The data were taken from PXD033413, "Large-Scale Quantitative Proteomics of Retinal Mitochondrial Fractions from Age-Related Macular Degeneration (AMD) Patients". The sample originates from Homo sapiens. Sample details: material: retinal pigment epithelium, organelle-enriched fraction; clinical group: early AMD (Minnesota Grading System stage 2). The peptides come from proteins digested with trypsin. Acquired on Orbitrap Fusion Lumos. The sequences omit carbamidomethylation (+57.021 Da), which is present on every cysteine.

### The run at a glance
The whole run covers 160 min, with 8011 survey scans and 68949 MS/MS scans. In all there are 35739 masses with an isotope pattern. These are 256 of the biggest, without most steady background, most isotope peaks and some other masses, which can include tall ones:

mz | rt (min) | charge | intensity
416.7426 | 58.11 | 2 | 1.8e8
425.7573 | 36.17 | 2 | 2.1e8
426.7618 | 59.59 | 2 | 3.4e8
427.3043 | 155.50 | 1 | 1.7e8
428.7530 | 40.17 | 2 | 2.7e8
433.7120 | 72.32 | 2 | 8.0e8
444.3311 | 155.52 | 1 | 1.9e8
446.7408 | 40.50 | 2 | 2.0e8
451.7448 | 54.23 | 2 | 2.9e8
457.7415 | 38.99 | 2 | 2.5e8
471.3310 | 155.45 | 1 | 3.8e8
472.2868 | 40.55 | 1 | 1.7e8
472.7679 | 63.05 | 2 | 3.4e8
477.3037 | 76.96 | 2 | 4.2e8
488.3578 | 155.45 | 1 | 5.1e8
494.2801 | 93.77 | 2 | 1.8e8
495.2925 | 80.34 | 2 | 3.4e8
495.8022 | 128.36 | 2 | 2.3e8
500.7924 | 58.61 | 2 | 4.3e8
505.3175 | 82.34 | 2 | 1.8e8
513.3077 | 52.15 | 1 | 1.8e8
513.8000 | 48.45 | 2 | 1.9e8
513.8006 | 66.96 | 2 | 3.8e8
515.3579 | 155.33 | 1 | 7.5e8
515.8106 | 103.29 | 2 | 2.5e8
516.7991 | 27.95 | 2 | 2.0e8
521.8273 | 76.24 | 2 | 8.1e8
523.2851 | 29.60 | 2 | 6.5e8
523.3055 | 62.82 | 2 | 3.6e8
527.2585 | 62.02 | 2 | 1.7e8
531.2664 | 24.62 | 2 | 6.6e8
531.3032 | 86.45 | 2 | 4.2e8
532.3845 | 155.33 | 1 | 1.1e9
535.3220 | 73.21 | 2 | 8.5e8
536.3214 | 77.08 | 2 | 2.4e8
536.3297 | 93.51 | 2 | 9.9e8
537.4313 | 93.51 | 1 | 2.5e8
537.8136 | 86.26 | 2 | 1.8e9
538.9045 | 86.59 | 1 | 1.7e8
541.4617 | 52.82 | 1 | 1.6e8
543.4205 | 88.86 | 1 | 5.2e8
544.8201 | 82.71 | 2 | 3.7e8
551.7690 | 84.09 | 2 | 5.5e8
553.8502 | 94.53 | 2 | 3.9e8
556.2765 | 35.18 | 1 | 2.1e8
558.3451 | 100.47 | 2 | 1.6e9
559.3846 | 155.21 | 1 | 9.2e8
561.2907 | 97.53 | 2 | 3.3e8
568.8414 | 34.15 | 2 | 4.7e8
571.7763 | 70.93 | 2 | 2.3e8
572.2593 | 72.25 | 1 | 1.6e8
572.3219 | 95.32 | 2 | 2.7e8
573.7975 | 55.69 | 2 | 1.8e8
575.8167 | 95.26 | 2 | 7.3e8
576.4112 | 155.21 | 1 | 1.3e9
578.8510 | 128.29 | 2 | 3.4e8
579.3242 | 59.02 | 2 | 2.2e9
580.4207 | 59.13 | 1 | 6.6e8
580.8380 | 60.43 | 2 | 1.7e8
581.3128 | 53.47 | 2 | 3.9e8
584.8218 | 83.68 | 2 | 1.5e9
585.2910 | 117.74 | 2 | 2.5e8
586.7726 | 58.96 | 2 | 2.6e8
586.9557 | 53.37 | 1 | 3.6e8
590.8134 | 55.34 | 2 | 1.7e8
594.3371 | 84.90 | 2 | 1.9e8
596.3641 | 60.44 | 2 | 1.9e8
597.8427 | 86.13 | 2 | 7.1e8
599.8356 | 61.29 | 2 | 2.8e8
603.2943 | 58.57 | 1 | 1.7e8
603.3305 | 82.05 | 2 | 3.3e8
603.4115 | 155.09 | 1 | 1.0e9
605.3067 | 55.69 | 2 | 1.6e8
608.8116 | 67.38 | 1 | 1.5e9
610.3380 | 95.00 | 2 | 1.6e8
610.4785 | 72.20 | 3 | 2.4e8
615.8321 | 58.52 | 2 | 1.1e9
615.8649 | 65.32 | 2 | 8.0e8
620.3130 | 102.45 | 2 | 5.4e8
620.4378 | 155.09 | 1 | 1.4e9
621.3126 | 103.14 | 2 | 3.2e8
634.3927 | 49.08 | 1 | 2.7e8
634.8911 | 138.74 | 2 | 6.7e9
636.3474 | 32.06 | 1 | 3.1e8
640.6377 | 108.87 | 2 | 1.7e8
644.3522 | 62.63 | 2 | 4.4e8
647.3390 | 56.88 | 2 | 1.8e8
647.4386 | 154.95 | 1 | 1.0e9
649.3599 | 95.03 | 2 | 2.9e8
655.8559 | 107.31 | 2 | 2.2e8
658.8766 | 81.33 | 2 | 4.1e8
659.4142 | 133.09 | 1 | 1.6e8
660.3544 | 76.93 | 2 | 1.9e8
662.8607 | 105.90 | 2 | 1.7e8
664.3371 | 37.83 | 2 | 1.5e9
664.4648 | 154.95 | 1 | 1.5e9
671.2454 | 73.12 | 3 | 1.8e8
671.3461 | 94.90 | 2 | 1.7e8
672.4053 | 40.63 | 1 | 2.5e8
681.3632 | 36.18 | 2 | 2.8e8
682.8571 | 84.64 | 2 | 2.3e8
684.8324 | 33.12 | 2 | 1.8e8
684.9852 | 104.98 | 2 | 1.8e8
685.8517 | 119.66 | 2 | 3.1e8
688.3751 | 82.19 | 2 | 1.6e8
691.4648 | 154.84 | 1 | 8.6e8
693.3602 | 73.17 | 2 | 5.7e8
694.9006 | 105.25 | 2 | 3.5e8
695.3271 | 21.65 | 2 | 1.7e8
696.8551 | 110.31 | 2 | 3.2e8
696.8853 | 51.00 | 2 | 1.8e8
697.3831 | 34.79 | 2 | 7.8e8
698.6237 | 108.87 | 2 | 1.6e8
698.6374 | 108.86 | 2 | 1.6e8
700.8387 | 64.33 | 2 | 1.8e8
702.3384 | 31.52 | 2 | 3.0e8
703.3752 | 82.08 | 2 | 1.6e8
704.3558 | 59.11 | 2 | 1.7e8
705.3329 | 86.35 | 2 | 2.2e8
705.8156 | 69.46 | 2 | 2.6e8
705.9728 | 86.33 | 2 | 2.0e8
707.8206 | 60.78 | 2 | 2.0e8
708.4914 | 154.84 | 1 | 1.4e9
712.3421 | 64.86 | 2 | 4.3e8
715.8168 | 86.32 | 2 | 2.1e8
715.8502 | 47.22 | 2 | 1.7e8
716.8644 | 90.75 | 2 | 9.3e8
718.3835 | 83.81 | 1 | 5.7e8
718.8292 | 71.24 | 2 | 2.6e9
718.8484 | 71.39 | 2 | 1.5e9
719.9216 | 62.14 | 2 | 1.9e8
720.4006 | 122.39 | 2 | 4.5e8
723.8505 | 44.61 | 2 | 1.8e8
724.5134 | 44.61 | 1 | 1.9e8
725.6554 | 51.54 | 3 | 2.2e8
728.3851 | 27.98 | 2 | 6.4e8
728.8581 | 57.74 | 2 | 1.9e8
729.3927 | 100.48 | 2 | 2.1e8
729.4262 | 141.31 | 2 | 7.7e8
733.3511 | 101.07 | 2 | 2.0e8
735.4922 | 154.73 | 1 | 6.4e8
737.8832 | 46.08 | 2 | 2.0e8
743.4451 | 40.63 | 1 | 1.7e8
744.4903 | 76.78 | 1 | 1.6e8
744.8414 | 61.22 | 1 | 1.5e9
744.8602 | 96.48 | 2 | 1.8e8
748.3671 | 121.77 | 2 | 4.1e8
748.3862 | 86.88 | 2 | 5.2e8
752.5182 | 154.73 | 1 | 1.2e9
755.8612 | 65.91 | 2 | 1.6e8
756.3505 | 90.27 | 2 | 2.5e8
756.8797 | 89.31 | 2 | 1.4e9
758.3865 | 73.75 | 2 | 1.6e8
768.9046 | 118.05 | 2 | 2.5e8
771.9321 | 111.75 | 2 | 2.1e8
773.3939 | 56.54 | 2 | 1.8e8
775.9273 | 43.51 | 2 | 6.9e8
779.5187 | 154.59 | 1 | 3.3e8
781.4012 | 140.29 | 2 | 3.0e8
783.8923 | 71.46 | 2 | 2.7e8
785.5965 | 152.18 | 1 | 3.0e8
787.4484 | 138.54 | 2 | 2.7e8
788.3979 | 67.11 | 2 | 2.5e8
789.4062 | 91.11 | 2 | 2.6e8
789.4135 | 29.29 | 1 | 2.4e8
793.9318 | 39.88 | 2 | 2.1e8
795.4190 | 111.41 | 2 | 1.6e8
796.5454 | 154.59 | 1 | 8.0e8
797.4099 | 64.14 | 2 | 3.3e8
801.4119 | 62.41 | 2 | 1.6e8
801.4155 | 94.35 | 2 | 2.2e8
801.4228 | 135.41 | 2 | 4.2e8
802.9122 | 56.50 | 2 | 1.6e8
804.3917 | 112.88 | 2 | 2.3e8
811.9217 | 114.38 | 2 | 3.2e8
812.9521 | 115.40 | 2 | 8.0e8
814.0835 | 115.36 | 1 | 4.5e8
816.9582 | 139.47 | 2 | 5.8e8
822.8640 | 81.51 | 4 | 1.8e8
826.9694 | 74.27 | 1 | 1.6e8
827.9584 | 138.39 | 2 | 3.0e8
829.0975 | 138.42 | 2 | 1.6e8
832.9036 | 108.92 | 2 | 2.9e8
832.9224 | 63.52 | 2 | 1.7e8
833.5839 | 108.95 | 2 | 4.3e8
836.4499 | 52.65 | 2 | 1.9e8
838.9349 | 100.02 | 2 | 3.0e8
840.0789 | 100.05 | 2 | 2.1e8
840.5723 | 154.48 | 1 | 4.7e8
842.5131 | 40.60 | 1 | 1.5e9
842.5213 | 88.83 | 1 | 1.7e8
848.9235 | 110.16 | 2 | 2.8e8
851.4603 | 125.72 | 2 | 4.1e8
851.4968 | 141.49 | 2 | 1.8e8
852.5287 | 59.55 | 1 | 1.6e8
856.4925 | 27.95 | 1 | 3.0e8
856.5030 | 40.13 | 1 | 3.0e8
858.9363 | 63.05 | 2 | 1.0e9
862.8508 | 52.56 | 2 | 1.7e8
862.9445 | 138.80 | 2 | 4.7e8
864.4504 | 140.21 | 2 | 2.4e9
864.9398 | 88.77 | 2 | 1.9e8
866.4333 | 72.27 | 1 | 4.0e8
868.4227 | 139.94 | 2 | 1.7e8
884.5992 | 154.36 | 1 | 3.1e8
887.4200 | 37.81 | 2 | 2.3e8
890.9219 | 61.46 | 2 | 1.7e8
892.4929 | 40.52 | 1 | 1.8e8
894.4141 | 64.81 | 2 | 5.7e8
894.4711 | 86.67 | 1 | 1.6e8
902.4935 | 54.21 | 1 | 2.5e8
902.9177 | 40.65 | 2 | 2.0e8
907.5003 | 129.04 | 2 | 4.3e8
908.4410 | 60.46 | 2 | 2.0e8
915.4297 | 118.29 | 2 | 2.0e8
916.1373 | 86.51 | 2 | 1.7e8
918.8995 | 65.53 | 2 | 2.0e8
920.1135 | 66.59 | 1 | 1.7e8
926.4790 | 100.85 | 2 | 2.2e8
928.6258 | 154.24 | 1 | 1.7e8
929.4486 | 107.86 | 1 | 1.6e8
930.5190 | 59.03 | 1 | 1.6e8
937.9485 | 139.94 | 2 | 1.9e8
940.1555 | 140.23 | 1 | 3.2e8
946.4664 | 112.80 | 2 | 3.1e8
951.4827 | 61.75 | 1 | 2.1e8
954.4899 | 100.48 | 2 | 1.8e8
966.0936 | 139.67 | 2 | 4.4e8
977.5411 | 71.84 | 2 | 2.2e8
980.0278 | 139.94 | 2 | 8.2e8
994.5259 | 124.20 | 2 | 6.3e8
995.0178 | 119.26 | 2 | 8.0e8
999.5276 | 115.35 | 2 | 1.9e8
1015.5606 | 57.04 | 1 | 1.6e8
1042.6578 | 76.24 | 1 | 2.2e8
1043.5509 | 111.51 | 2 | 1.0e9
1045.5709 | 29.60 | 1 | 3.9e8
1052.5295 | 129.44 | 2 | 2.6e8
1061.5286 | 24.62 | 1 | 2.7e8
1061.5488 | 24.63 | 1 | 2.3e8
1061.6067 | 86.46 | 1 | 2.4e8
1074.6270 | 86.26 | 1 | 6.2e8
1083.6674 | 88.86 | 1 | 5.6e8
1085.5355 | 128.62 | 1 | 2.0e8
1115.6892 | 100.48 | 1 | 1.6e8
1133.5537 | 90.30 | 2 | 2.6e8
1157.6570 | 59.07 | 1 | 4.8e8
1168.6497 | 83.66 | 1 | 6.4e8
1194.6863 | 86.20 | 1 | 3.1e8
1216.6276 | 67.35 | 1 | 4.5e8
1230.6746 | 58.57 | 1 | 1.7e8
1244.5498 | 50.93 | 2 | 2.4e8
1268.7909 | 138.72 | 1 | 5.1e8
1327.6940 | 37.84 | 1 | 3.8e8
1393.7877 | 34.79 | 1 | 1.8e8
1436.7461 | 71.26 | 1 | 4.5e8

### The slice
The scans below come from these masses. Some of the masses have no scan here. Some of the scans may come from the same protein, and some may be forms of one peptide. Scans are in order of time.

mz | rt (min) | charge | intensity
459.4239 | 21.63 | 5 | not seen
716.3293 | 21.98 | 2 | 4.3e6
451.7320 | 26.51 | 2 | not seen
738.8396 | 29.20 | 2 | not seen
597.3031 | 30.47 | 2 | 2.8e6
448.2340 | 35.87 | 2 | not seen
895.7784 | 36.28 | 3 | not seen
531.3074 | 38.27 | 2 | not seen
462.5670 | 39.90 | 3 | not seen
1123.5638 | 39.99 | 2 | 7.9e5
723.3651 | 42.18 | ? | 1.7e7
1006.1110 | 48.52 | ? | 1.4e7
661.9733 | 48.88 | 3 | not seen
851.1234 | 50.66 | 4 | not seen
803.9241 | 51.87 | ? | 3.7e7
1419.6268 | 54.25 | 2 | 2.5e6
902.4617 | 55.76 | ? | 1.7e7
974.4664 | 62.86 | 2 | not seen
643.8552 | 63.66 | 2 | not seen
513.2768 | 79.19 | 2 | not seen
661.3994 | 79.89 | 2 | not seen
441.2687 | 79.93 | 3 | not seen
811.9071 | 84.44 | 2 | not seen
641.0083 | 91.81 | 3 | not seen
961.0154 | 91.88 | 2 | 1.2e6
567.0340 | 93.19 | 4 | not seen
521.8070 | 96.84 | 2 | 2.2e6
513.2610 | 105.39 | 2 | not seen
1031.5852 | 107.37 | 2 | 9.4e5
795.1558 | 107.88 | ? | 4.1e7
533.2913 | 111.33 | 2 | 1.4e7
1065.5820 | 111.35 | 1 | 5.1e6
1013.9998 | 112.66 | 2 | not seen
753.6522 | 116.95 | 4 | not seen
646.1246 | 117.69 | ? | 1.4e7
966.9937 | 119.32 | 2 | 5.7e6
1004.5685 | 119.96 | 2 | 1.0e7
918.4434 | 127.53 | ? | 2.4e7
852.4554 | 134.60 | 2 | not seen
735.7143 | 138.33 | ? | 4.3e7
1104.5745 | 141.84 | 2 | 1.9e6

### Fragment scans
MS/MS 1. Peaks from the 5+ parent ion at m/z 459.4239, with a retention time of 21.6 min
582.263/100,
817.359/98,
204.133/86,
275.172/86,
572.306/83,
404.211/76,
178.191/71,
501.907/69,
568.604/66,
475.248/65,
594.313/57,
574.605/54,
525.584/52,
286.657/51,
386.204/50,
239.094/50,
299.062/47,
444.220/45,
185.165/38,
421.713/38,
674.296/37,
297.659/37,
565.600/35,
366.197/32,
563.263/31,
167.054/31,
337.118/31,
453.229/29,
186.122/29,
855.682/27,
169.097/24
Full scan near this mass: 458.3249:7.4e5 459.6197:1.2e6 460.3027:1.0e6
Assignment: EGKHEPVQPSAHHSAEPAEAGK
Estimated probability: 90%
Lower-ranked matches: nothing close
Fragment annotation:
169.097: int. PA
186.122: y2-H2O
204.133: y2
275.172: y3
286.657: y6++
386.204: y4-H2O
404.211: y4
444.220: b8-H2O++
453.229: b8++
475.248: y5
563.263: b5-H2O
572.306: y6
574.605: b16+++

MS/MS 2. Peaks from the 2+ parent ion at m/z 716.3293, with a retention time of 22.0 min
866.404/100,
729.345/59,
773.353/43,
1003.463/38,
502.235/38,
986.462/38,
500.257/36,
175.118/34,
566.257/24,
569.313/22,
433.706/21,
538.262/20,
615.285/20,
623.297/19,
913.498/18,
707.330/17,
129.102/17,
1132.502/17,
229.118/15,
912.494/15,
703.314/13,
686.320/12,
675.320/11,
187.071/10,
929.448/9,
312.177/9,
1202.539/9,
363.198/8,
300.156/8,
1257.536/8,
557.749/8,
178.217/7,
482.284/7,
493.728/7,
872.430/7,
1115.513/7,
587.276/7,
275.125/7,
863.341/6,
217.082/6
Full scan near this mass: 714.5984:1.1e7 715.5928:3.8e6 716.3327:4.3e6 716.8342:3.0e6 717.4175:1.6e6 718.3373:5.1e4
Assignment: GEIEHHCSGLHR
Estimated probability: 99%
Lower-ranked matches: nothing close
Fragment annotation:
175.118: y1
187.071: b2
275.125: int. HH
300.156: b3
312.177: y2
433.706: y7++
482.284: y4
502.235: y8++
538.262: a5
557.749: y9-H2O++
566.257: b5
569.313: y5
623.297: y10++
675.320: a6
703.314: b6
707.330: prec-H2O++
729.345: y6
863.341: b7
866.404: y7
1003.463: y8
1132.502: y9
1257.536: b11

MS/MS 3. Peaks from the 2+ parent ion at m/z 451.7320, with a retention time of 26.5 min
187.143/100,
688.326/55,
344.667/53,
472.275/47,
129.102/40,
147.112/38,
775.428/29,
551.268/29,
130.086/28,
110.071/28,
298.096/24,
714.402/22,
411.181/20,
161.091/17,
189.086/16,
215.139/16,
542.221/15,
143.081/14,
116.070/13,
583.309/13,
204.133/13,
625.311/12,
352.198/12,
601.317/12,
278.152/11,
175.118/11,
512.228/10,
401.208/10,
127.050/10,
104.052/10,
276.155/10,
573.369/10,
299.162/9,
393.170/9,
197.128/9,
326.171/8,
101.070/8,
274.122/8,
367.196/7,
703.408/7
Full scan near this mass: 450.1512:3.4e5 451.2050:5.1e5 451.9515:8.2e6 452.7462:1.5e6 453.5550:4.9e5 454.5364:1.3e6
Assignment: TLHCLMK
Estimated probability: 99%
Lower-ranked matches: nothing close
Fragment annotation:
104.052: Imm-M
110.071: Imm-H
129.102: y1-H2O
130.086: y1-NH3
147.112: y1
187.143: a2
197.128: b2-H2O
215.139: b2
274.122: int. CL
278.152: y2
298.096: int. HC
344.667: y5++
352.198: b3
401.208: y6++
411.181: int. LHC
512.228: b4
542.221: int. HCLM
551.268: y4
625.311: b5
688.326: y5

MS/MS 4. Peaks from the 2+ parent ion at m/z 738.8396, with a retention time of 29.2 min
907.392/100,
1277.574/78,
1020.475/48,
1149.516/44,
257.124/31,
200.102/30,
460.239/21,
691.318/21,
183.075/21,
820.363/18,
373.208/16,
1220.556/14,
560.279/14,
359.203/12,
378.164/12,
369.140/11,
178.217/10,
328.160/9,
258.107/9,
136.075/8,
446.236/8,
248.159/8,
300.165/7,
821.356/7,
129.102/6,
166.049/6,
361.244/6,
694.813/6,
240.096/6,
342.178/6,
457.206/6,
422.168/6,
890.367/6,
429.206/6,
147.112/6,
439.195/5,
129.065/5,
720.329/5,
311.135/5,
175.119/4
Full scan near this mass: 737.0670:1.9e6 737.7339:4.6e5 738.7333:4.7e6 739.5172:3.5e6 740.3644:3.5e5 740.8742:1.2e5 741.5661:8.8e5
Assignment: AQGAEISEMNSPSR
Estimated probability: 99%
Lower-ranked matches: nothing close
Fragment annotation:
129.065: int. GA
175.119: y1
183.075: b2-NH3
200.102: b2
240.096: b3-NH3
257.124: b3
258.107: int. GAE
300.165: a4
311.135: b4-NH3
328.160: b4
342.178: y3-NH3
359.203: y3
429.206: y4-NH3
439.195: b5-H2O
446.236: y4
457.206: b5
560.279: y5
691.318: y6
694.813: y13-NH3++
820.363: y7
890.367: y8-NH3
907.392: y8
1020.475: y9
1149.516: y10
1220.556: y11
1277.574: y12

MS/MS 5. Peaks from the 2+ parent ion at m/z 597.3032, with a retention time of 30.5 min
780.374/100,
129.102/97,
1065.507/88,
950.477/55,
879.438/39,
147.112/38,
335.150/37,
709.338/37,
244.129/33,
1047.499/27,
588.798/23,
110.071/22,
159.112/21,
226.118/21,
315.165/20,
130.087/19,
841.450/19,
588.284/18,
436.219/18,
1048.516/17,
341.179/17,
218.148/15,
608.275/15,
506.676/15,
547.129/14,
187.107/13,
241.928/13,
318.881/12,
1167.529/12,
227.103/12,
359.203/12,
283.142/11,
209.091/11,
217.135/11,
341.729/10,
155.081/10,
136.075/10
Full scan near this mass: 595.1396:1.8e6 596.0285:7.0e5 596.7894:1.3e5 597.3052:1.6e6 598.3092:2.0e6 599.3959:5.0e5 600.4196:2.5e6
Assignment: KDAVALCSMAK
Estimated probability: 99%
Lower-ranked matches: nothing close
Fragment annotation:
129.102: y1-H2O
130.087: y1-NH3
147.112: y1
218.148: y2
226.118: b2-H2O
227.103: b2-NH3
244.129: b2
315.165: b3
436.219: y4
588.798: prec-NH3++
709.338: y6
780.374: y7
879.438: y8
950.477: y9
1047.499: b10
1065.507: y10

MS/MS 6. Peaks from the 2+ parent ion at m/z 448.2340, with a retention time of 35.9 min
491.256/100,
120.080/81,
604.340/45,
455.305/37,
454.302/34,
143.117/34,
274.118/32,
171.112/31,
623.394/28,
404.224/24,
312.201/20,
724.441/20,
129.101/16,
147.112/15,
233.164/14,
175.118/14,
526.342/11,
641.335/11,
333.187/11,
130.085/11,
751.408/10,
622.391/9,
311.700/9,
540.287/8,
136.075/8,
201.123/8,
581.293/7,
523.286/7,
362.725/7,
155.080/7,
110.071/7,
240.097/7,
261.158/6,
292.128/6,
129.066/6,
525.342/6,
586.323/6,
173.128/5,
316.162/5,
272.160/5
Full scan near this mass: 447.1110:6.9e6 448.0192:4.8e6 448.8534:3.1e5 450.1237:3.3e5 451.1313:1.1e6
Assignment: GSFLSAGTR
Estimated probability: 99%
Lower-ranked matches: nothing close
Fragment annotation:
120.080: Imm-F
129.066: int. AG
173.128: int. LS-CO
175.118: y1
201.123: int. LS
233.164: int. FL-CO
261.158: int. FL
272.160: int. LSA
274.118: b3-H2O
292.128: b3
316.162: y3-NH3
333.187: y3
404.224: y4
491.256: y5
586.323: y6-H2O
604.340: y6
751.408: y7

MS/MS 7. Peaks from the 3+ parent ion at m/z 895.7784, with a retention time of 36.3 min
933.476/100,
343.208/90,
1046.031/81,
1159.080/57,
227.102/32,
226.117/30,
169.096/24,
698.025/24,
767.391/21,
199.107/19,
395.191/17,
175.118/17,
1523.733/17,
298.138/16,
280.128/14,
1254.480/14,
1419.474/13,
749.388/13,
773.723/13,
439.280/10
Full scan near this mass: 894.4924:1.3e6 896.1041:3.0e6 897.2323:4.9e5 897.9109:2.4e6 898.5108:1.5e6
Assignment: EAPAPEPQPGSQAQTSSLPPTRDPAR
Estimated probability: 60%
Lower-ranked matches: other (prob. 40%)
Fragment annotation:
169.096: int. AP
175.118: y1
199.107: int. PT
226.117: int. PQ
227.102: int. PE
280.128: b3-H2O
298.138: b3
343.208: y3
395.191: int. PAPE
933.476: y18++
1046.031: y20++
1159.080: y22++

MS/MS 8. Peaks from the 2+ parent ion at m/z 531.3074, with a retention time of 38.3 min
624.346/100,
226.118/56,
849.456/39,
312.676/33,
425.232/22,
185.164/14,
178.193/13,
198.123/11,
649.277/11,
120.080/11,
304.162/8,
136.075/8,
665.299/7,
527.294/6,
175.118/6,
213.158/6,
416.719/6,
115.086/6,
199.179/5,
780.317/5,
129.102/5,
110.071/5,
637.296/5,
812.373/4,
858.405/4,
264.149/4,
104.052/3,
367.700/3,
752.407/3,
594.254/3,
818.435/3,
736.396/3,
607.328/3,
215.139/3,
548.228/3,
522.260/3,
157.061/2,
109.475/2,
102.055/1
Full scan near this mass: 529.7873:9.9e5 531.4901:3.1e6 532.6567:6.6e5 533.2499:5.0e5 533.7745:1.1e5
Assignment: VLPQPPGTPR
Estimated probability: 99%
Lower-ranked matches: nothing close
Fragment annotation:
175.118: y1
185.164: a2
198.123: int. PQ-CO
213.158: b2
226.118: int. PQ
264.149: y5++
304.162: y6-NH3++
312.676: y6++
367.700: y7-H2O++
416.719: y8-NH3++
425.232: y8++
527.294: y5
607.328: y6-NH3
624.346: y6
752.407: y7
849.456: y8
Probable co-eluting peptide: GGHINDAFMTEDER, charge 3, m/z 531.23; its peaks: y4 548.228, y5 649.277, b7 665.299, y6 780.317, b8 812.373

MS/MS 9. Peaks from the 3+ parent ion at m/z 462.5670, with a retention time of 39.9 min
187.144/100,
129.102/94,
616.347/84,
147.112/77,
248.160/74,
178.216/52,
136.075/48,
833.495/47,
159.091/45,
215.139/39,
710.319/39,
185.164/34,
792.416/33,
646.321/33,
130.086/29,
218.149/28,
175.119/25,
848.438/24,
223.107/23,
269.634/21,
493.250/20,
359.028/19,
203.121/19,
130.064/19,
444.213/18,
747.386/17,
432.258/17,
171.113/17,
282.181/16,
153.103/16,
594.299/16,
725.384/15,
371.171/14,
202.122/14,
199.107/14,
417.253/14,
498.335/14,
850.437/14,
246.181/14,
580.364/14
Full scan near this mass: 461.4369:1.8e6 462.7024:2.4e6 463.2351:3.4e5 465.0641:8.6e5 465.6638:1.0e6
Assignment: TPTTHTMPSWVK
Estimated probability: 99%
Lower-ranked matches: nothing close
Fragment annotation:
129.102: y1-H2O
130.086: y1-NH3
147.112: y1
159.091: Imm-W
171.113: a2
199.107: b2
246.181: y2
269.634: b5++
371.171: int. PSW
432.258: y3
493.250: y8++
594.299: y10++
616.347: y5
747.386: y6
848.438: y7

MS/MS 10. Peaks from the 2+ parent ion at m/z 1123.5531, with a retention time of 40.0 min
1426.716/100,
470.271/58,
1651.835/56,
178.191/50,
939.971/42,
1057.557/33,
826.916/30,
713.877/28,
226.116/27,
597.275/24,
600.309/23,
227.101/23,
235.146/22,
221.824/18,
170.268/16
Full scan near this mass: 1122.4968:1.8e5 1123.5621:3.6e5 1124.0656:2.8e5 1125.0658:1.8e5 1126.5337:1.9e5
Assignment: EAPAPEPQPGSQAQTSSLPPTR
Estimated probability: 60%
Lower-ranked matches: other (prob. 40%)
Fragment annotation:
226.116: int. PQ
227.101: int. PE
470.271: y4
713.877: y14++
1057.557: y10
1426.716: y14
1651.835: y16

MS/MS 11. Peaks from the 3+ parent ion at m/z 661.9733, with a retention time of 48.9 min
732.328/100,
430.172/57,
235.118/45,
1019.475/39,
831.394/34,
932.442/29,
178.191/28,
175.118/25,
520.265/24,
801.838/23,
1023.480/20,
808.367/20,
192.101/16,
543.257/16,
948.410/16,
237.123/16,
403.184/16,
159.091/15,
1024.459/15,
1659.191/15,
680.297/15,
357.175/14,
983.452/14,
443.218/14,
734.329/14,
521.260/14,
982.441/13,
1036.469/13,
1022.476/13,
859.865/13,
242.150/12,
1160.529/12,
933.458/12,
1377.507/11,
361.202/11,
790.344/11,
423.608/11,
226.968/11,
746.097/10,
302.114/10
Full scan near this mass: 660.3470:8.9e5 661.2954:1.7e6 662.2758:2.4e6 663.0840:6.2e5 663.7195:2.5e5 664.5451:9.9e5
Assignment: HPWVCQ[+0.9840]RSTVASMMHR
Estimated probability: 85%
Lower-ranked matches: HPWVCQRSTVASMMHR via the M+1 peak (prob. 5%)
Fragment annotation, taking the likeliest candidate:
159.091: Imm-W
175.118: y1
235.118: b2
403.184: b3-H2O
443.218: y3
520.265: b4
680.297: b5
732.328: y6
831.394: y7
932.442: y8
948.410: b7-NH3
1019.475: y9

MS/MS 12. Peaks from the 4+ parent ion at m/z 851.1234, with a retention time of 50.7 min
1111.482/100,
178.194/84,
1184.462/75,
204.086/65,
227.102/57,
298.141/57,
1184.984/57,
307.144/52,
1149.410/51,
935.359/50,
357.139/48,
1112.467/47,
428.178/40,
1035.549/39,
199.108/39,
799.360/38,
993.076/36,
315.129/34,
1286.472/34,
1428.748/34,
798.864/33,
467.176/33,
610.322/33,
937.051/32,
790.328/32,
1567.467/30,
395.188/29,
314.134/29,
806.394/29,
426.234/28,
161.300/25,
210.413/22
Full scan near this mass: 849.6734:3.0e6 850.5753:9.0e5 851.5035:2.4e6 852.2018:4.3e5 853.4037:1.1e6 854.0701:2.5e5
Assignment: KAPEPAPDTKPAEAEPVEEEHYCDMLCCK
Estimated probability: 90%
Lower-ranked matches: nothing close
Fragment annotation:
298.141: int. APE
307.144: y2
314.134: int. PDT
395.188: b8-NH3++
426.234: b4
467.176: y3
610.322: int. PAPDTK
806.394: b8
935.359: y14++
1035.549: b10
1149.410: y8
1286.472: y9

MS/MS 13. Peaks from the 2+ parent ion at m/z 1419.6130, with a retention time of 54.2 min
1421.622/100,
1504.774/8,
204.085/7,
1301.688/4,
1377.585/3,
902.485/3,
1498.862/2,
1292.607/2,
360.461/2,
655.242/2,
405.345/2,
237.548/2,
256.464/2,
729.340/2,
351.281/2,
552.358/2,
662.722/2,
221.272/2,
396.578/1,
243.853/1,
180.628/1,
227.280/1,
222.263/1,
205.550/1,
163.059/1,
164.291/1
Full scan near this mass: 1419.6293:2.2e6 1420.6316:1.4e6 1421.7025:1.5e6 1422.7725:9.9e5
Assignment: M[+15.9949]SQKQEEENPAEETGEEKQDTQEK
Estimated probability: 60%
Lower-ranked matches: other (prob. 40%)
Fragment annotation:
1292.607: y11
1421.622: y12

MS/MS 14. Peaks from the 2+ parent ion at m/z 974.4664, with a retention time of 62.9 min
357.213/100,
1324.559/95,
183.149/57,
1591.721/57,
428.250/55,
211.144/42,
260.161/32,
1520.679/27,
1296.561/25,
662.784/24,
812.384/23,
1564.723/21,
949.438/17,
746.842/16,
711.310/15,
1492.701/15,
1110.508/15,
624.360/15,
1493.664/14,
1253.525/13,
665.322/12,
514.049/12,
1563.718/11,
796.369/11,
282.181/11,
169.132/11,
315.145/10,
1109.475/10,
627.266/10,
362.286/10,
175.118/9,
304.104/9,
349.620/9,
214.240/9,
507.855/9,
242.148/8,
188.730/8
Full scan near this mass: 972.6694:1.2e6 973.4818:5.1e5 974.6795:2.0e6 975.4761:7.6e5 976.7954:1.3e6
Assignment: WQNVHFHCSGAPVAPLQ
Estimated probability: 99%
Lower-ranked matches: nothing close
Fragment annotation:
183.149: int. PL-CO
211.144: int. PL
242.148: y2-H2O
260.161: y2
282.181: int. APL
315.145: b2
357.213: y3
428.250: y4
627.266: b10++
662.784: b11++
665.322: b5
711.310: b12++
796.369: b14++
812.384: b6
949.438: b7
1109.475: b8
1253.525: b10
1296.561: a11
1324.559: b11
1520.679: b13
1563.718: a14
1564.723: a14 isotope
1591.721: b14

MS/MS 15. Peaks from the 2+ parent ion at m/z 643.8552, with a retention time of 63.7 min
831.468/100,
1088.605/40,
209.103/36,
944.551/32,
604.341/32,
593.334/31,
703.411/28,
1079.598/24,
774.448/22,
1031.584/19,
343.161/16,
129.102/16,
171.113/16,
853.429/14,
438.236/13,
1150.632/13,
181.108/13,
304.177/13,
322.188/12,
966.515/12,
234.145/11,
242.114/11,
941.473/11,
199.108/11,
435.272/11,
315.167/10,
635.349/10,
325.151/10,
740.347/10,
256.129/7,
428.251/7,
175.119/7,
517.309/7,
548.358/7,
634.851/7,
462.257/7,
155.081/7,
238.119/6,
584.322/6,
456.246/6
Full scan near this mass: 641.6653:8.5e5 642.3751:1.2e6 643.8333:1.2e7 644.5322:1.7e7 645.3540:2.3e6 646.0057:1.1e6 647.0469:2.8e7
Assignment: TPGSLGAVSSALAR
Estimated probability: 99%
Lower-ranked matches: nothing close
Fragment annotation:
155.081: int. PG
171.113: a2
175.119: y1
199.108: b2
238.119: b3-H2O
242.114: int. PGS
256.129: b3
315.167: a4
325.151: b4-H2O
343.161: b4
428.251: a5
438.236: b5-H2O
456.246: b5
517.309: y5
584.322: y13-H2O++
593.334: y13++
604.341: y6
634.851: prec-H2O++
635.349: prec-NH3++
703.411: y7
774.448: y8
831.468: y9
944.551: y10
1031.584: y11
1088.605: y12
Probable co-eluting peptide: HALIIYDDLSK, charge 2, m/z 644.35; its peaks: b2 209.103, y2 234.145, b3 322.188, b4 435.272, y4 462.257, b5 548.358, y6 740.347, y7 853.429, b8 941.473, y8 966.515, y9 1079.598, y10 1150.632

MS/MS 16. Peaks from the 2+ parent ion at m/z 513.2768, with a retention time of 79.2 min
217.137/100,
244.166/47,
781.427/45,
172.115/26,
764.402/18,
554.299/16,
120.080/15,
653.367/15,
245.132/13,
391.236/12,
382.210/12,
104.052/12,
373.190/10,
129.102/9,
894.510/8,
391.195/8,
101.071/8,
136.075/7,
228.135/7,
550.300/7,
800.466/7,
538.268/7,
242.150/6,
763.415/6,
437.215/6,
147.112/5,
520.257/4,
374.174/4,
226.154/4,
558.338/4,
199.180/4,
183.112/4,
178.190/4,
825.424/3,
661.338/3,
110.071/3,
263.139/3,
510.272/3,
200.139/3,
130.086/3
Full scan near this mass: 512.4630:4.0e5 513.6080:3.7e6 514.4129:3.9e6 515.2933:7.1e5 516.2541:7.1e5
Assignment: MIQVYFPK
Estimated probability: 99%
Lower-ranked matches: nothing close
Fragment annotation:
101.071: Imm-Q
104.052: Imm-M
120.080: Imm-F
129.102: y1-H2O
130.086: y1-NH3
136.075: Imm-Y
147.112: y1
200.139: int. QV-CO
217.137: a2
226.154: y2-H2O
228.135: int. QV
242.150: int. IQ
244.166: y2
245.132: b2
263.139: int. VY
373.190: b3
391.236: y3
538.268: int. QVYF
554.299: y4
653.367: y5
764.402: y6-NH3
781.427: y6
894.510: y7

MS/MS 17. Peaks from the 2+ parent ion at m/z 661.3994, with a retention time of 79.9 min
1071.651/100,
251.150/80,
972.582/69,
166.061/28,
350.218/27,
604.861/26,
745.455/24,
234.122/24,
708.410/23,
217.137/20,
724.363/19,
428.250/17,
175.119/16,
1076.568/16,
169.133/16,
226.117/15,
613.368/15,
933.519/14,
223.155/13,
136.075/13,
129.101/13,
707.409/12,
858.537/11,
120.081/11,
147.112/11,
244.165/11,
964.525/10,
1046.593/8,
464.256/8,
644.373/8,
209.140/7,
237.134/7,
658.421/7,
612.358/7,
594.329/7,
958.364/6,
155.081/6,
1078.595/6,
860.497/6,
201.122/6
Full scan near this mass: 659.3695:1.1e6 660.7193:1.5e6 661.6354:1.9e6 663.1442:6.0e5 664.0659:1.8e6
Assignment: IHVNLSTVGILR
Estimated probability: 99%
Lower-ranked matches: nothing close
Fragment annotation:
175.119: y1
201.122: int. LS
209.140: int. HV-CO
223.155: a2
237.134: int. HV
251.150: b2
350.218: b3
464.256: b4
604.861: y11++
658.421: y6
745.455: y7
858.537: y8
972.582: y9
1071.651: y10

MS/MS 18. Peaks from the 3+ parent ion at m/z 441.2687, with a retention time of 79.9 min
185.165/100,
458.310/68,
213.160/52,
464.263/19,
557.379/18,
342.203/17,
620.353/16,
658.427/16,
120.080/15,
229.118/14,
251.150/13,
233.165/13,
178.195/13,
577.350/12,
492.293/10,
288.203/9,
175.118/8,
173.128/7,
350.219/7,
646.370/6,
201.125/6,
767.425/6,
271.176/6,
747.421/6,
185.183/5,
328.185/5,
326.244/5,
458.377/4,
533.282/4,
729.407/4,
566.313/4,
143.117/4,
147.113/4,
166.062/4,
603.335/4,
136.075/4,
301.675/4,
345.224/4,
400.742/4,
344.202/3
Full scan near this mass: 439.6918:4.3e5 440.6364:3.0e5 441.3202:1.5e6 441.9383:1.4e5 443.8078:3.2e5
Same neutral mass as scan 17, in a different charge state and at about the same time. Shared peaks include scan 17's b2, b3, b4, y1 and y6.
Assignment: IHVNLSTVGILR
Estimated probability: 99%
Lower-ranked matches: nothing close
Fragment annotation:
175.118: y1
251.150: b2
271.176: y2-NH3
288.203: y2
350.219: b3
458.310: y4
464.263: b4
557.379: y5
577.350: b5
646.370: b6-H2O
658.427: y6
747.421: b7-H2O
Probable co-eluting peptide: LFQFIGR, charge 2, m/z 440.75; its peaks: y3 345.224, y4 492.293, y5 620.353, y6 767.425

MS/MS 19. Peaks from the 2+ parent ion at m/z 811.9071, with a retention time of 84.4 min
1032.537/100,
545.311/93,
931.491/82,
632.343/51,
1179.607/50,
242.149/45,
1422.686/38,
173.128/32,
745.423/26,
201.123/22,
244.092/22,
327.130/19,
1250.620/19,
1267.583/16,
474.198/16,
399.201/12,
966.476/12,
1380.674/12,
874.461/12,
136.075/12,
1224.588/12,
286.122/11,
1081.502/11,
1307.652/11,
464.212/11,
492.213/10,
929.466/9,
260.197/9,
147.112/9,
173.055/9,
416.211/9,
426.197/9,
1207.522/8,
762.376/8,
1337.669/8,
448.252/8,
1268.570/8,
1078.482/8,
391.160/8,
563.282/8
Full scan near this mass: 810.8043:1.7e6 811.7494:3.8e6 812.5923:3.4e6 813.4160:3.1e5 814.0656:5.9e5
Assignment: unknown

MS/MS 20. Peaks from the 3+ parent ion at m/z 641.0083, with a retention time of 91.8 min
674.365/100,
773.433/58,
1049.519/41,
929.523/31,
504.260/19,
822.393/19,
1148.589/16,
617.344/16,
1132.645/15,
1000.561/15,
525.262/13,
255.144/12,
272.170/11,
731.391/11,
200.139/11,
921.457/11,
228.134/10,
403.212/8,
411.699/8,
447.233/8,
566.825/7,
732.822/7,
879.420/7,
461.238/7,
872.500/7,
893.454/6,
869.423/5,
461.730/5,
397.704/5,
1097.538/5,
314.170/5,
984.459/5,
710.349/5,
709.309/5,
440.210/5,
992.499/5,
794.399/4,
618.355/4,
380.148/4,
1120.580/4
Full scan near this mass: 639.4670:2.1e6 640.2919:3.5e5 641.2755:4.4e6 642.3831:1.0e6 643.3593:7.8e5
Assignment: IGLHSGPCVAGVVGLTMPR
Estimated probability: 99%
Lower-ranked matches: nothing close
Fragment annotation:
228.134: int. VAG
255.144: y2-NH3
272.170: y2
403.212: y3
411.699: b8++
461.238: b9++
504.260: y4
525.262: b11++
617.344: y5
674.365: y6
773.433: y7
794.399: a8
822.393: b8
872.500: y8
921.457: b9
929.523: y9
992.499: b10
1000.561: y10
1049.519: b11
1148.589: b12

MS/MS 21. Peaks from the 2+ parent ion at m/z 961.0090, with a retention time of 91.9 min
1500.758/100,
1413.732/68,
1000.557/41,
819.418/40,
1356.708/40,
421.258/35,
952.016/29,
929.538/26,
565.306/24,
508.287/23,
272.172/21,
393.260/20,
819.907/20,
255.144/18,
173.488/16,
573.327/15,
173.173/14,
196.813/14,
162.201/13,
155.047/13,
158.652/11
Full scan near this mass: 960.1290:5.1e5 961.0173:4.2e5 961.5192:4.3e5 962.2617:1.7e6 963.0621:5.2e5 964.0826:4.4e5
Same neutral mass as scan 20, at another charge and at about the same time. Recurring here: that scan's y2, y9 and y10.
Assignment: IGLHSGPCVAGVVGLTMPR
Estimated probability: 90%
Lower-ranked matches: nothing close
Fragment annotation:
255.144: y2-NH3
272.172: y2
393.260: a4
421.258: b4
508.287: b5
565.306: b6
819.418: y16++
929.538: y9
952.016: prec-H2O++
1000.557: y10
1356.708: y13
1413.732: y14
1500.758: y15

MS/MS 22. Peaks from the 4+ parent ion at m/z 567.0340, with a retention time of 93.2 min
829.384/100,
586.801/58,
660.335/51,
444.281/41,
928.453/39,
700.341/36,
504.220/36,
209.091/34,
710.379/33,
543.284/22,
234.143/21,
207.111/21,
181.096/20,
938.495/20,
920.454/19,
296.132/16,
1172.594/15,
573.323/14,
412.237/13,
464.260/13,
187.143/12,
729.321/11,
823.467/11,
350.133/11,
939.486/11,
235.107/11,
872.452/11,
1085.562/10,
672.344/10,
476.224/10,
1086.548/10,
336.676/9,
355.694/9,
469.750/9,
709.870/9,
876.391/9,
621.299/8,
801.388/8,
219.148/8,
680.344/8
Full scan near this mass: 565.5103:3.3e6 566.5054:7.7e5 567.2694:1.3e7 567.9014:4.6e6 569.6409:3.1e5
Assignment: EPSAHPVEVFSFDLHEPLSK
Estimated probability: 99%
Lower-ranked matches: nothing close
Fragment annotation:
207.111: int. FS-CO
209.091: b2-H2O
234.143: y2
235.107: int. FS
296.132: int. SAH
350.133: int. SFD
355.694: y6++
412.237: y7++
444.281: y4
469.750: y8++
504.220: b5-H2O
543.284: y9++
573.323: y5
586.801: y10++
660.335: y11++
680.344: y18+++
700.341: b7-H2O
709.870: y12++
710.379: y6
823.467: y7
829.384: b8-H2O
872.452: y15++
928.453: b9-H2O
938.495: y8
1085.562: y9
1172.594: y10

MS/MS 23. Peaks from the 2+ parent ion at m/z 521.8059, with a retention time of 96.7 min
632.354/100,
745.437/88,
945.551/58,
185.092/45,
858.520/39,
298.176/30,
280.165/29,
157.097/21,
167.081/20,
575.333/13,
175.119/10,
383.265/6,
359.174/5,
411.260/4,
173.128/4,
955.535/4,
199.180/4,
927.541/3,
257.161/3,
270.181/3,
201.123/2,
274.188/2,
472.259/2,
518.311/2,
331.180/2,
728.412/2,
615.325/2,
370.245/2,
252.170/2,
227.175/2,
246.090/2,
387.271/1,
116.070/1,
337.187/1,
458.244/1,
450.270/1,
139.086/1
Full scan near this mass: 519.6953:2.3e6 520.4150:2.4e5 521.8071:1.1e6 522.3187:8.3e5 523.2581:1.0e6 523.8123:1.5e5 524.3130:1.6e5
Assignment: PSILGGMIVR
Estimated probability: 99%
Lower-ranked matches: nothing close
Fragment annotation:
157.097: a2
167.081: b2-H2O
173.128: int. SI-CO
175.119: y1
185.092: b2
199.180: int. IL-CO
201.123: int. SI
227.175: int. IL
246.090: int. GGM
257.161: y2-NH3
270.181: a3
274.188: y2
280.165: b3-H2O
298.176: b3
359.174: int. LGGM
370.245: y3-NH3
383.265: a4
387.271: y3
411.260: b4
450.270: b5-H2O
518.311: y4
575.333: y5
615.325: y6-NH3
632.354: y6
728.412: y7-NH3
745.437: y7
858.520: y8
927.541: y9-H2O
945.551: y9

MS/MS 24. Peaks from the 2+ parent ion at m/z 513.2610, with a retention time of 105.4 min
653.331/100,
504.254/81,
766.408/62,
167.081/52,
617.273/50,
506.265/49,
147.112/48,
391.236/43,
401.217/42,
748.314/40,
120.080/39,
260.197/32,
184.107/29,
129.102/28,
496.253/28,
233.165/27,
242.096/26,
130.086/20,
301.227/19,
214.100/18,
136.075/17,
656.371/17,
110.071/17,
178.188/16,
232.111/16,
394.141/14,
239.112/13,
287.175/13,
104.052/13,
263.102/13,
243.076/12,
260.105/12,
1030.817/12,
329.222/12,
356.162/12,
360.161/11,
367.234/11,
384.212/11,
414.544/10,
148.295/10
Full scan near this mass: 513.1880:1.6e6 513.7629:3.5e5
Assignment: QMIFDMLK
Estimated probability: 99%
Lower-ranked matches: nothing close
Fragment annotation:
104.052: Imm-M
120.080: Imm-F
129.102: y1-H2O
130.086: y1-NH3
147.112: y1
232.111: a2
242.096: b2-H2O
243.076: b2-NH3
260.105: b2
260.197: y2
263.102: int. FD
356.162: b3-NH3
391.236: y3
394.141: int. FDM
504.254: prec-H2O++
506.265: y4
617.273: b5-H2O
653.331: y5
748.314: b6-H2O
766.408: y6

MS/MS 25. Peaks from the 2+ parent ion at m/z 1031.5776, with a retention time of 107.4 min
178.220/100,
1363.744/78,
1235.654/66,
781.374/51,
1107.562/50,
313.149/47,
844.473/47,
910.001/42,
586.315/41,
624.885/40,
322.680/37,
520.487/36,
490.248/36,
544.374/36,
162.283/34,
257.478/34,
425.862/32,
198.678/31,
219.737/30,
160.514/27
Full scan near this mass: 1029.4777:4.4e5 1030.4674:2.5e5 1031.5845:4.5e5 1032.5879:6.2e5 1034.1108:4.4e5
Assignment: SGVSLAALKKALAAAGYDVEK
Estimated probability: 90%
Lower-ranked matches: nothing close
Fragment annotation:
313.149: b4-H2O
490.248: y4
586.315: b7
781.374: y7
844.473: b18++
1107.562: y11
1235.654: y12
1363.744: y13

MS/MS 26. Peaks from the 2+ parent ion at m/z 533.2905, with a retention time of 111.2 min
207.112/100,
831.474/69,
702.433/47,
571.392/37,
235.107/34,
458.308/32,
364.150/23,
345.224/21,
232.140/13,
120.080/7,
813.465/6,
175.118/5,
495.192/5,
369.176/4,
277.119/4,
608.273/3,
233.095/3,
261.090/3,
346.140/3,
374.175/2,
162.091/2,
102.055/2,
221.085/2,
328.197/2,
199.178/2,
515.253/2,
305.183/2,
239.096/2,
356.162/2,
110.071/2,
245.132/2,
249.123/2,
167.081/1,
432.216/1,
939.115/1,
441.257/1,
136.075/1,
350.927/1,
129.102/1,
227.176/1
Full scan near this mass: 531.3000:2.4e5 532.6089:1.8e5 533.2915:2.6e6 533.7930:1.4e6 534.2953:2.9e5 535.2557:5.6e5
Assignment: SFEMLILGR
Estimated probability: 99%
Lower-ranked matches: nothing close
Fragment annotation:
102.055: Imm-E
120.080: Imm-F
175.118: y1
199.178: int. LI-CO
207.112: a2
227.176: int. LI
232.140: y2
233.095: int. EM-CO
235.107: b2
245.132: int. ML
249.123: int. FE-CO
261.090: int. EM
277.119: int. FE
328.197: y3-NH3
345.224: y3
346.140: b3-H2O
356.162: int. EML-H2O
364.150: b3
374.175: int. EML
458.308: y4
495.192: b4
571.392: y5
608.273: b5
702.433: y6
813.465: y7-H2O
831.474: y7

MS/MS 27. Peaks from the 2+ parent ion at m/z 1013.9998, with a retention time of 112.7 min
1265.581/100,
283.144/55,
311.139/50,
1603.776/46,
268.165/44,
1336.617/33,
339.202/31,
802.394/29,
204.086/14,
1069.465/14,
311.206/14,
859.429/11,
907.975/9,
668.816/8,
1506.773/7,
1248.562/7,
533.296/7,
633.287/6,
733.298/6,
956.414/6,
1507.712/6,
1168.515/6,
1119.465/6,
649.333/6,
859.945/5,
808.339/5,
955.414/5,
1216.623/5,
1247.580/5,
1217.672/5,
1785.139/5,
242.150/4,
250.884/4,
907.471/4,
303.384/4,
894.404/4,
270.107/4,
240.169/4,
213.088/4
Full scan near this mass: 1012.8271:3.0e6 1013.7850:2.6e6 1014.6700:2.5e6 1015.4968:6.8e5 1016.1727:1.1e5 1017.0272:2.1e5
Assignment: FYLPGLAPVNFCDEEKK
Estimated probability: 99%
Lower-ranked matches: nothing close
Fragment annotation:
242.150: int. GLA
268.165: int. LPG
283.144: a2
311.139: b2
339.202: int. PGLA
533.296: y4
633.287: y10++
668.816: y11++
733.298: int. PVNFCD
802.394: y14++
808.339: y6
955.414: y7
956.414: y7 isotope
1069.465: y8
1168.515: y9
1247.580: y10-H2O
1248.562: y10-NH3
1265.581: y10
1336.617: y11
1603.776: y14

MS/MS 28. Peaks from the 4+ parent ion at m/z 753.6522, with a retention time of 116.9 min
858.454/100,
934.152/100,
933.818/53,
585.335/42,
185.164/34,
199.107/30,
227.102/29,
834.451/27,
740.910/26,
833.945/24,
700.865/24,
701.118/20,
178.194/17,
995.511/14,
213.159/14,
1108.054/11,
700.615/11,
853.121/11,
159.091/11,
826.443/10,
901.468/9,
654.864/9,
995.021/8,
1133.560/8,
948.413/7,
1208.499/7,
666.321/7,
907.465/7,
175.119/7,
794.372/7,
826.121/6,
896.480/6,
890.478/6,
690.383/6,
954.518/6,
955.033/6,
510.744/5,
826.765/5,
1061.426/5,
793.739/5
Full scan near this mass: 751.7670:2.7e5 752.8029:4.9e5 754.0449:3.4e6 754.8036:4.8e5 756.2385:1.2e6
Assignment: VLPEPPRAEDQLWTAPELLRDPALER
Estimated probability: 90%
Lower-ranked matches: nothing close
Fragment annotation:
159.091: Imm-W
175.119: y1
185.164: a2
199.107: int. PE-CO
213.159: b2
227.102: int. PE
585.335: y5
654.864: y11++
666.321: int. PPRAED
690.383: y12++
700.615: y24++++
700.865: y24++++ isotope
701.118: y24++++ 2nd isotope
740.910: y13++
793.739: y20+++
833.945: y14++
834.451: y14++ isotope
858.454: y22+++
890.478: y15++
901.468: y23+++
933.818: y24+++
934.152: y24+++ isotope
954.518: y16++

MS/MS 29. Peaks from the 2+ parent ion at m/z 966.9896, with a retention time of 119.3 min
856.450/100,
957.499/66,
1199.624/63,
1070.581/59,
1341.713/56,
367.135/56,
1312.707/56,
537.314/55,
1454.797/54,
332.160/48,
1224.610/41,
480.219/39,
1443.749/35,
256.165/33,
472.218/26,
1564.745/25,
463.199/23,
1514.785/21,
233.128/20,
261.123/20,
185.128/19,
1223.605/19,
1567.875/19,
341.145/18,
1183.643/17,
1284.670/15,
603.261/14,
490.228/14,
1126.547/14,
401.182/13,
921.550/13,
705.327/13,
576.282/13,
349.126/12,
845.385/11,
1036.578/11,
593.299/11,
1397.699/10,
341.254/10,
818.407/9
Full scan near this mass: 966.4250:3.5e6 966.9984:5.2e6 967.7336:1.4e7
Assignment: SAPYAMLELTPEEVVQR
Estimated probability: 90%
Lower-ranked matches: nothing close
Fragment annotation:
233.128: int. PY-CO
261.123: int. PY
332.160: int. APY
401.182: b4-H2O
463.199: int. PYAM
472.218: b5-H2O
490.228: b5
576.282: int. PYAML
603.261: b6-H2O
705.327: int. PYAMLE
845.385: b8-H2O
856.450: y7
957.499: y8
1070.581: y9
1199.624: y10
1312.707: y11
1443.749: y12
1514.785: y13
Probable co-eluting peptide: DNHLLGTFDLTGIPPAPR, charge 2, m/z 967.51; its peaks: b3 367.135, b4 480.219, y5 537.314, b5 593.299, y9 921.550, y10 1036.578, b10 1126.547, y11 1183.643, y13 1341.713, b13 1397.699, y14 1454.797, y15 1567.875

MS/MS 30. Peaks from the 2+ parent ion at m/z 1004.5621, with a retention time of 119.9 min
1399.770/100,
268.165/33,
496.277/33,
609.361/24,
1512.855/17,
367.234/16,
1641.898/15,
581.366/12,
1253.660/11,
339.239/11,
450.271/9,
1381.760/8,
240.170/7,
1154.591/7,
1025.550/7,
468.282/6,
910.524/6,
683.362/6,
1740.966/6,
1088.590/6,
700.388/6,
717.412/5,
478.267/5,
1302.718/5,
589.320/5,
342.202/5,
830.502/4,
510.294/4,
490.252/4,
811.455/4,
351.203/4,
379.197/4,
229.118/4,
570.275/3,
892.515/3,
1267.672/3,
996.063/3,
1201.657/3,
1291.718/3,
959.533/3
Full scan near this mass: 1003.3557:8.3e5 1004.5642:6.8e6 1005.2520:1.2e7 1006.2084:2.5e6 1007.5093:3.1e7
Assignment: PGIVELPTLEELKVDEVK
Estimated probability: 99%
Lower-ranked matches: nothing close
Fragment annotation:
229.118: int. VE
240.170: a3
268.165: b3
339.239: a4
342.202: int. IVE
367.234: b4
468.282: a5
478.267: b5-H2O
490.252: y4
496.277: b5
570.275: int. PTLEE
581.366: a6
589.320: y5
609.361: b6
683.362: int. PTLEEL
700.388: y12++
717.412: y6
830.502: y7
959.533: y8
1088.590: y9
1291.718: b12
1302.718: y11
1381.760: y12-H2O
1399.770: y12
1512.855: y13
1641.898: y14
1740.966: y15

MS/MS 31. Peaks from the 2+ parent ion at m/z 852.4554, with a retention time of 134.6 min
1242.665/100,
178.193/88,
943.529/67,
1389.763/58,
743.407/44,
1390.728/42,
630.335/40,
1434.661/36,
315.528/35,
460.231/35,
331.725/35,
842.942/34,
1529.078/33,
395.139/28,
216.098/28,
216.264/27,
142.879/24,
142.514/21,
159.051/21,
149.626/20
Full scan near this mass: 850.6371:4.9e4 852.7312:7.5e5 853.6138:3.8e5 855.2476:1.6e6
Assignment: AGSVFGEISLLAVGGGNR
Estimated probability: 90%
Lower-ranked matches: nothing close
Fragment annotation:
216.098: b3
460.231: y5
630.335: y7
743.407: y8
943.529: y10
1242.665: y13
1389.763: y14

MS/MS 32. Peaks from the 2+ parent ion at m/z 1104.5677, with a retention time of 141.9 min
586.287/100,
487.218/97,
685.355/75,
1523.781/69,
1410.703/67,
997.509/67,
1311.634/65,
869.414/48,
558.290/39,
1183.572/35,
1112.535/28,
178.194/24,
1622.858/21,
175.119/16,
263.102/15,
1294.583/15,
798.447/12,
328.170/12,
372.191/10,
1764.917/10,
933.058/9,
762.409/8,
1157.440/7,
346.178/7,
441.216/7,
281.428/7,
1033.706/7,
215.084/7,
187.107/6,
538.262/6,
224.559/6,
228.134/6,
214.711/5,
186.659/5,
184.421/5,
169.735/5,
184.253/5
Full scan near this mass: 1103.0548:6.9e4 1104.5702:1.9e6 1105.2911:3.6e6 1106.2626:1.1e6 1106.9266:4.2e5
Assignment: [-17.0265]-QLFDVVIVQADKPSFFTDR
Estimated probability: 99%
Lower-ranked matches: nothing close
Fragment annotation:
175.119: y1
228.134: int. VQ
263.102: int. FD
372.191: b3
487.218: b4
538.262: y4
558.290: a5
586.287: b5
685.355: b6
762.409: b14++
798.447: b7
869.414: y7
997.509: y8
1112.535: y9
1183.572: y10
1311.634: y11
1410.703: y12
1622.858: y14

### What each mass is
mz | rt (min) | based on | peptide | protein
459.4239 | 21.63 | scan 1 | EGKHEPVQPSAHHSAEPAEAGK | MECP2 (or a close relative)
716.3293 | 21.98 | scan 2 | GEIEHHCSGLHR | GLG1
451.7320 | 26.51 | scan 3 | TLHCLMK | GLG1
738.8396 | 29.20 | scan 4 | AQGAEISEMNSPSR | CNGB1
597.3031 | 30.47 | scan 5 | KDAVALCSMAK | ACAD8
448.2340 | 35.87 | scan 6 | GSFLSAGTR | GUCY2D
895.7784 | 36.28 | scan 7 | EAPAPEPQPGSQAQTSSLPPTRDPAR (uncertain) | CNGB1, if the peptide is right
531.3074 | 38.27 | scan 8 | VLPQPPGTPR | CNGB1
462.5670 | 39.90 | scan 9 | TPTTHTMPSWVK | CHRNA3
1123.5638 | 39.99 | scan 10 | EAPAPEPQPGSQAQTSSLPPTR (uncertain) | CNGB1, if the peptide is right
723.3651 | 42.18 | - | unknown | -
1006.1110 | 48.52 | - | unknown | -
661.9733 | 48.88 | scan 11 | HPWVCQ[+0.9840]RSTVASMMHR | CAMK2B (or a close relative)
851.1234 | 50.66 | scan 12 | KAPEPAPDTKPAEAEPVEEEHYCDMLCCK | CNGB1
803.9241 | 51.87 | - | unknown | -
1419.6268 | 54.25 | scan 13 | M[+15.9949]SQKQEEENPAEETGEEKQDTQEK (uncertain) | ENSA, if the peptide is right
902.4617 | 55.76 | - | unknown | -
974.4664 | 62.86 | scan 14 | WQNVHFHCSGAPVAPLQ | CAMK2B
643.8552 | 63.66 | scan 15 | TPGSLGAVSSALAR | GUCY2D
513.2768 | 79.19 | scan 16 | MIQVYFPK | MRPS22
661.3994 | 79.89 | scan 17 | IHVNLSTVGILR | GUCY2D
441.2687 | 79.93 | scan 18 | IHVNLSTVGILR | GUCY2D
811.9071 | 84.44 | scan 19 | unknown | -
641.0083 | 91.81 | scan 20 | IGLHSGPCVAGVVGLTMPR | GUCY2D
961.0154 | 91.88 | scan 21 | IGLHSGPCVAGVVGLTMPR | GUCY2D
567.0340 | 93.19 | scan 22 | EPSAHPVEVFSFDLHEPLSK | TMEM175
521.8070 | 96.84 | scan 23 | PSILGGMIVR | ATP5PO
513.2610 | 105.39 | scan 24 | QMIFDMLK | CNGB1
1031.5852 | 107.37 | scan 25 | SGVSLAALKKALAAAGYDVEK | H1-2 (or a close relative)
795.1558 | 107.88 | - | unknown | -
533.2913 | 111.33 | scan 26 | SFEMLILGR | SLC2A1
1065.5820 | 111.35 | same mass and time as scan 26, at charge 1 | SFEMLILGR | SLC2A1
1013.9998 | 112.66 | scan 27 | FYLPGLAPVNFCDEEKK | TM9SF2
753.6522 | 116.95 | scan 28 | VLPEPPRAEDQLWTAPELLRDPALER | GUCY2D
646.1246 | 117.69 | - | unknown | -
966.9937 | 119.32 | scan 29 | SAPYAMLELTPEEVVQR | GUCY2D
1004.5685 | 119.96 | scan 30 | PGIVELPTLEELKVDEVK | NDUFA8
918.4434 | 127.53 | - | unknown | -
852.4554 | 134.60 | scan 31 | AGSVFGEISLLAVGGGNR | CNGB1
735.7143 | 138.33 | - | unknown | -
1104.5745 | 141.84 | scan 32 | [-17.0265]-QLFDVVIVQADKPSFFTDR | NT5DC2

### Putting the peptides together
- Scans 2 and 3: 2 peptides of Golgi apparatus protein 1 (GLG1, Q92896). These scans cover residues 446-457 and 461-467 of its 1179 residues.
- Scans 4, 8, 12, 24 and 31: 5 peptides of Cyclic nucleotide-gated channel beta-1 (CNGB1, Q14028). These scans cover residues 8-17, 87-100, 605-633, 969-976 and 1024-1041 of its 1251 residues. Scans 7 and 10 may belong here too.
- Scans 6, 15, 17, 18, 20, 21, 28 and 29: 6 peptides of Retinal guanylyl cyclase 1 (GUCY2D, Q02846). These scans cover residues 107-120, 425-433, 696-721, 743-759, 977-995 and 1018-1029 of its 1103 residues.
- Scans 11 and 14: 2 peptides of Calcium/calmodulin-dependent protein kinase type II subunit beta (CAMK2B, Q13554). These scans cover residues 269-284 and 650-666 of its 666 residues. 1 of the peptides could also come from a close relative.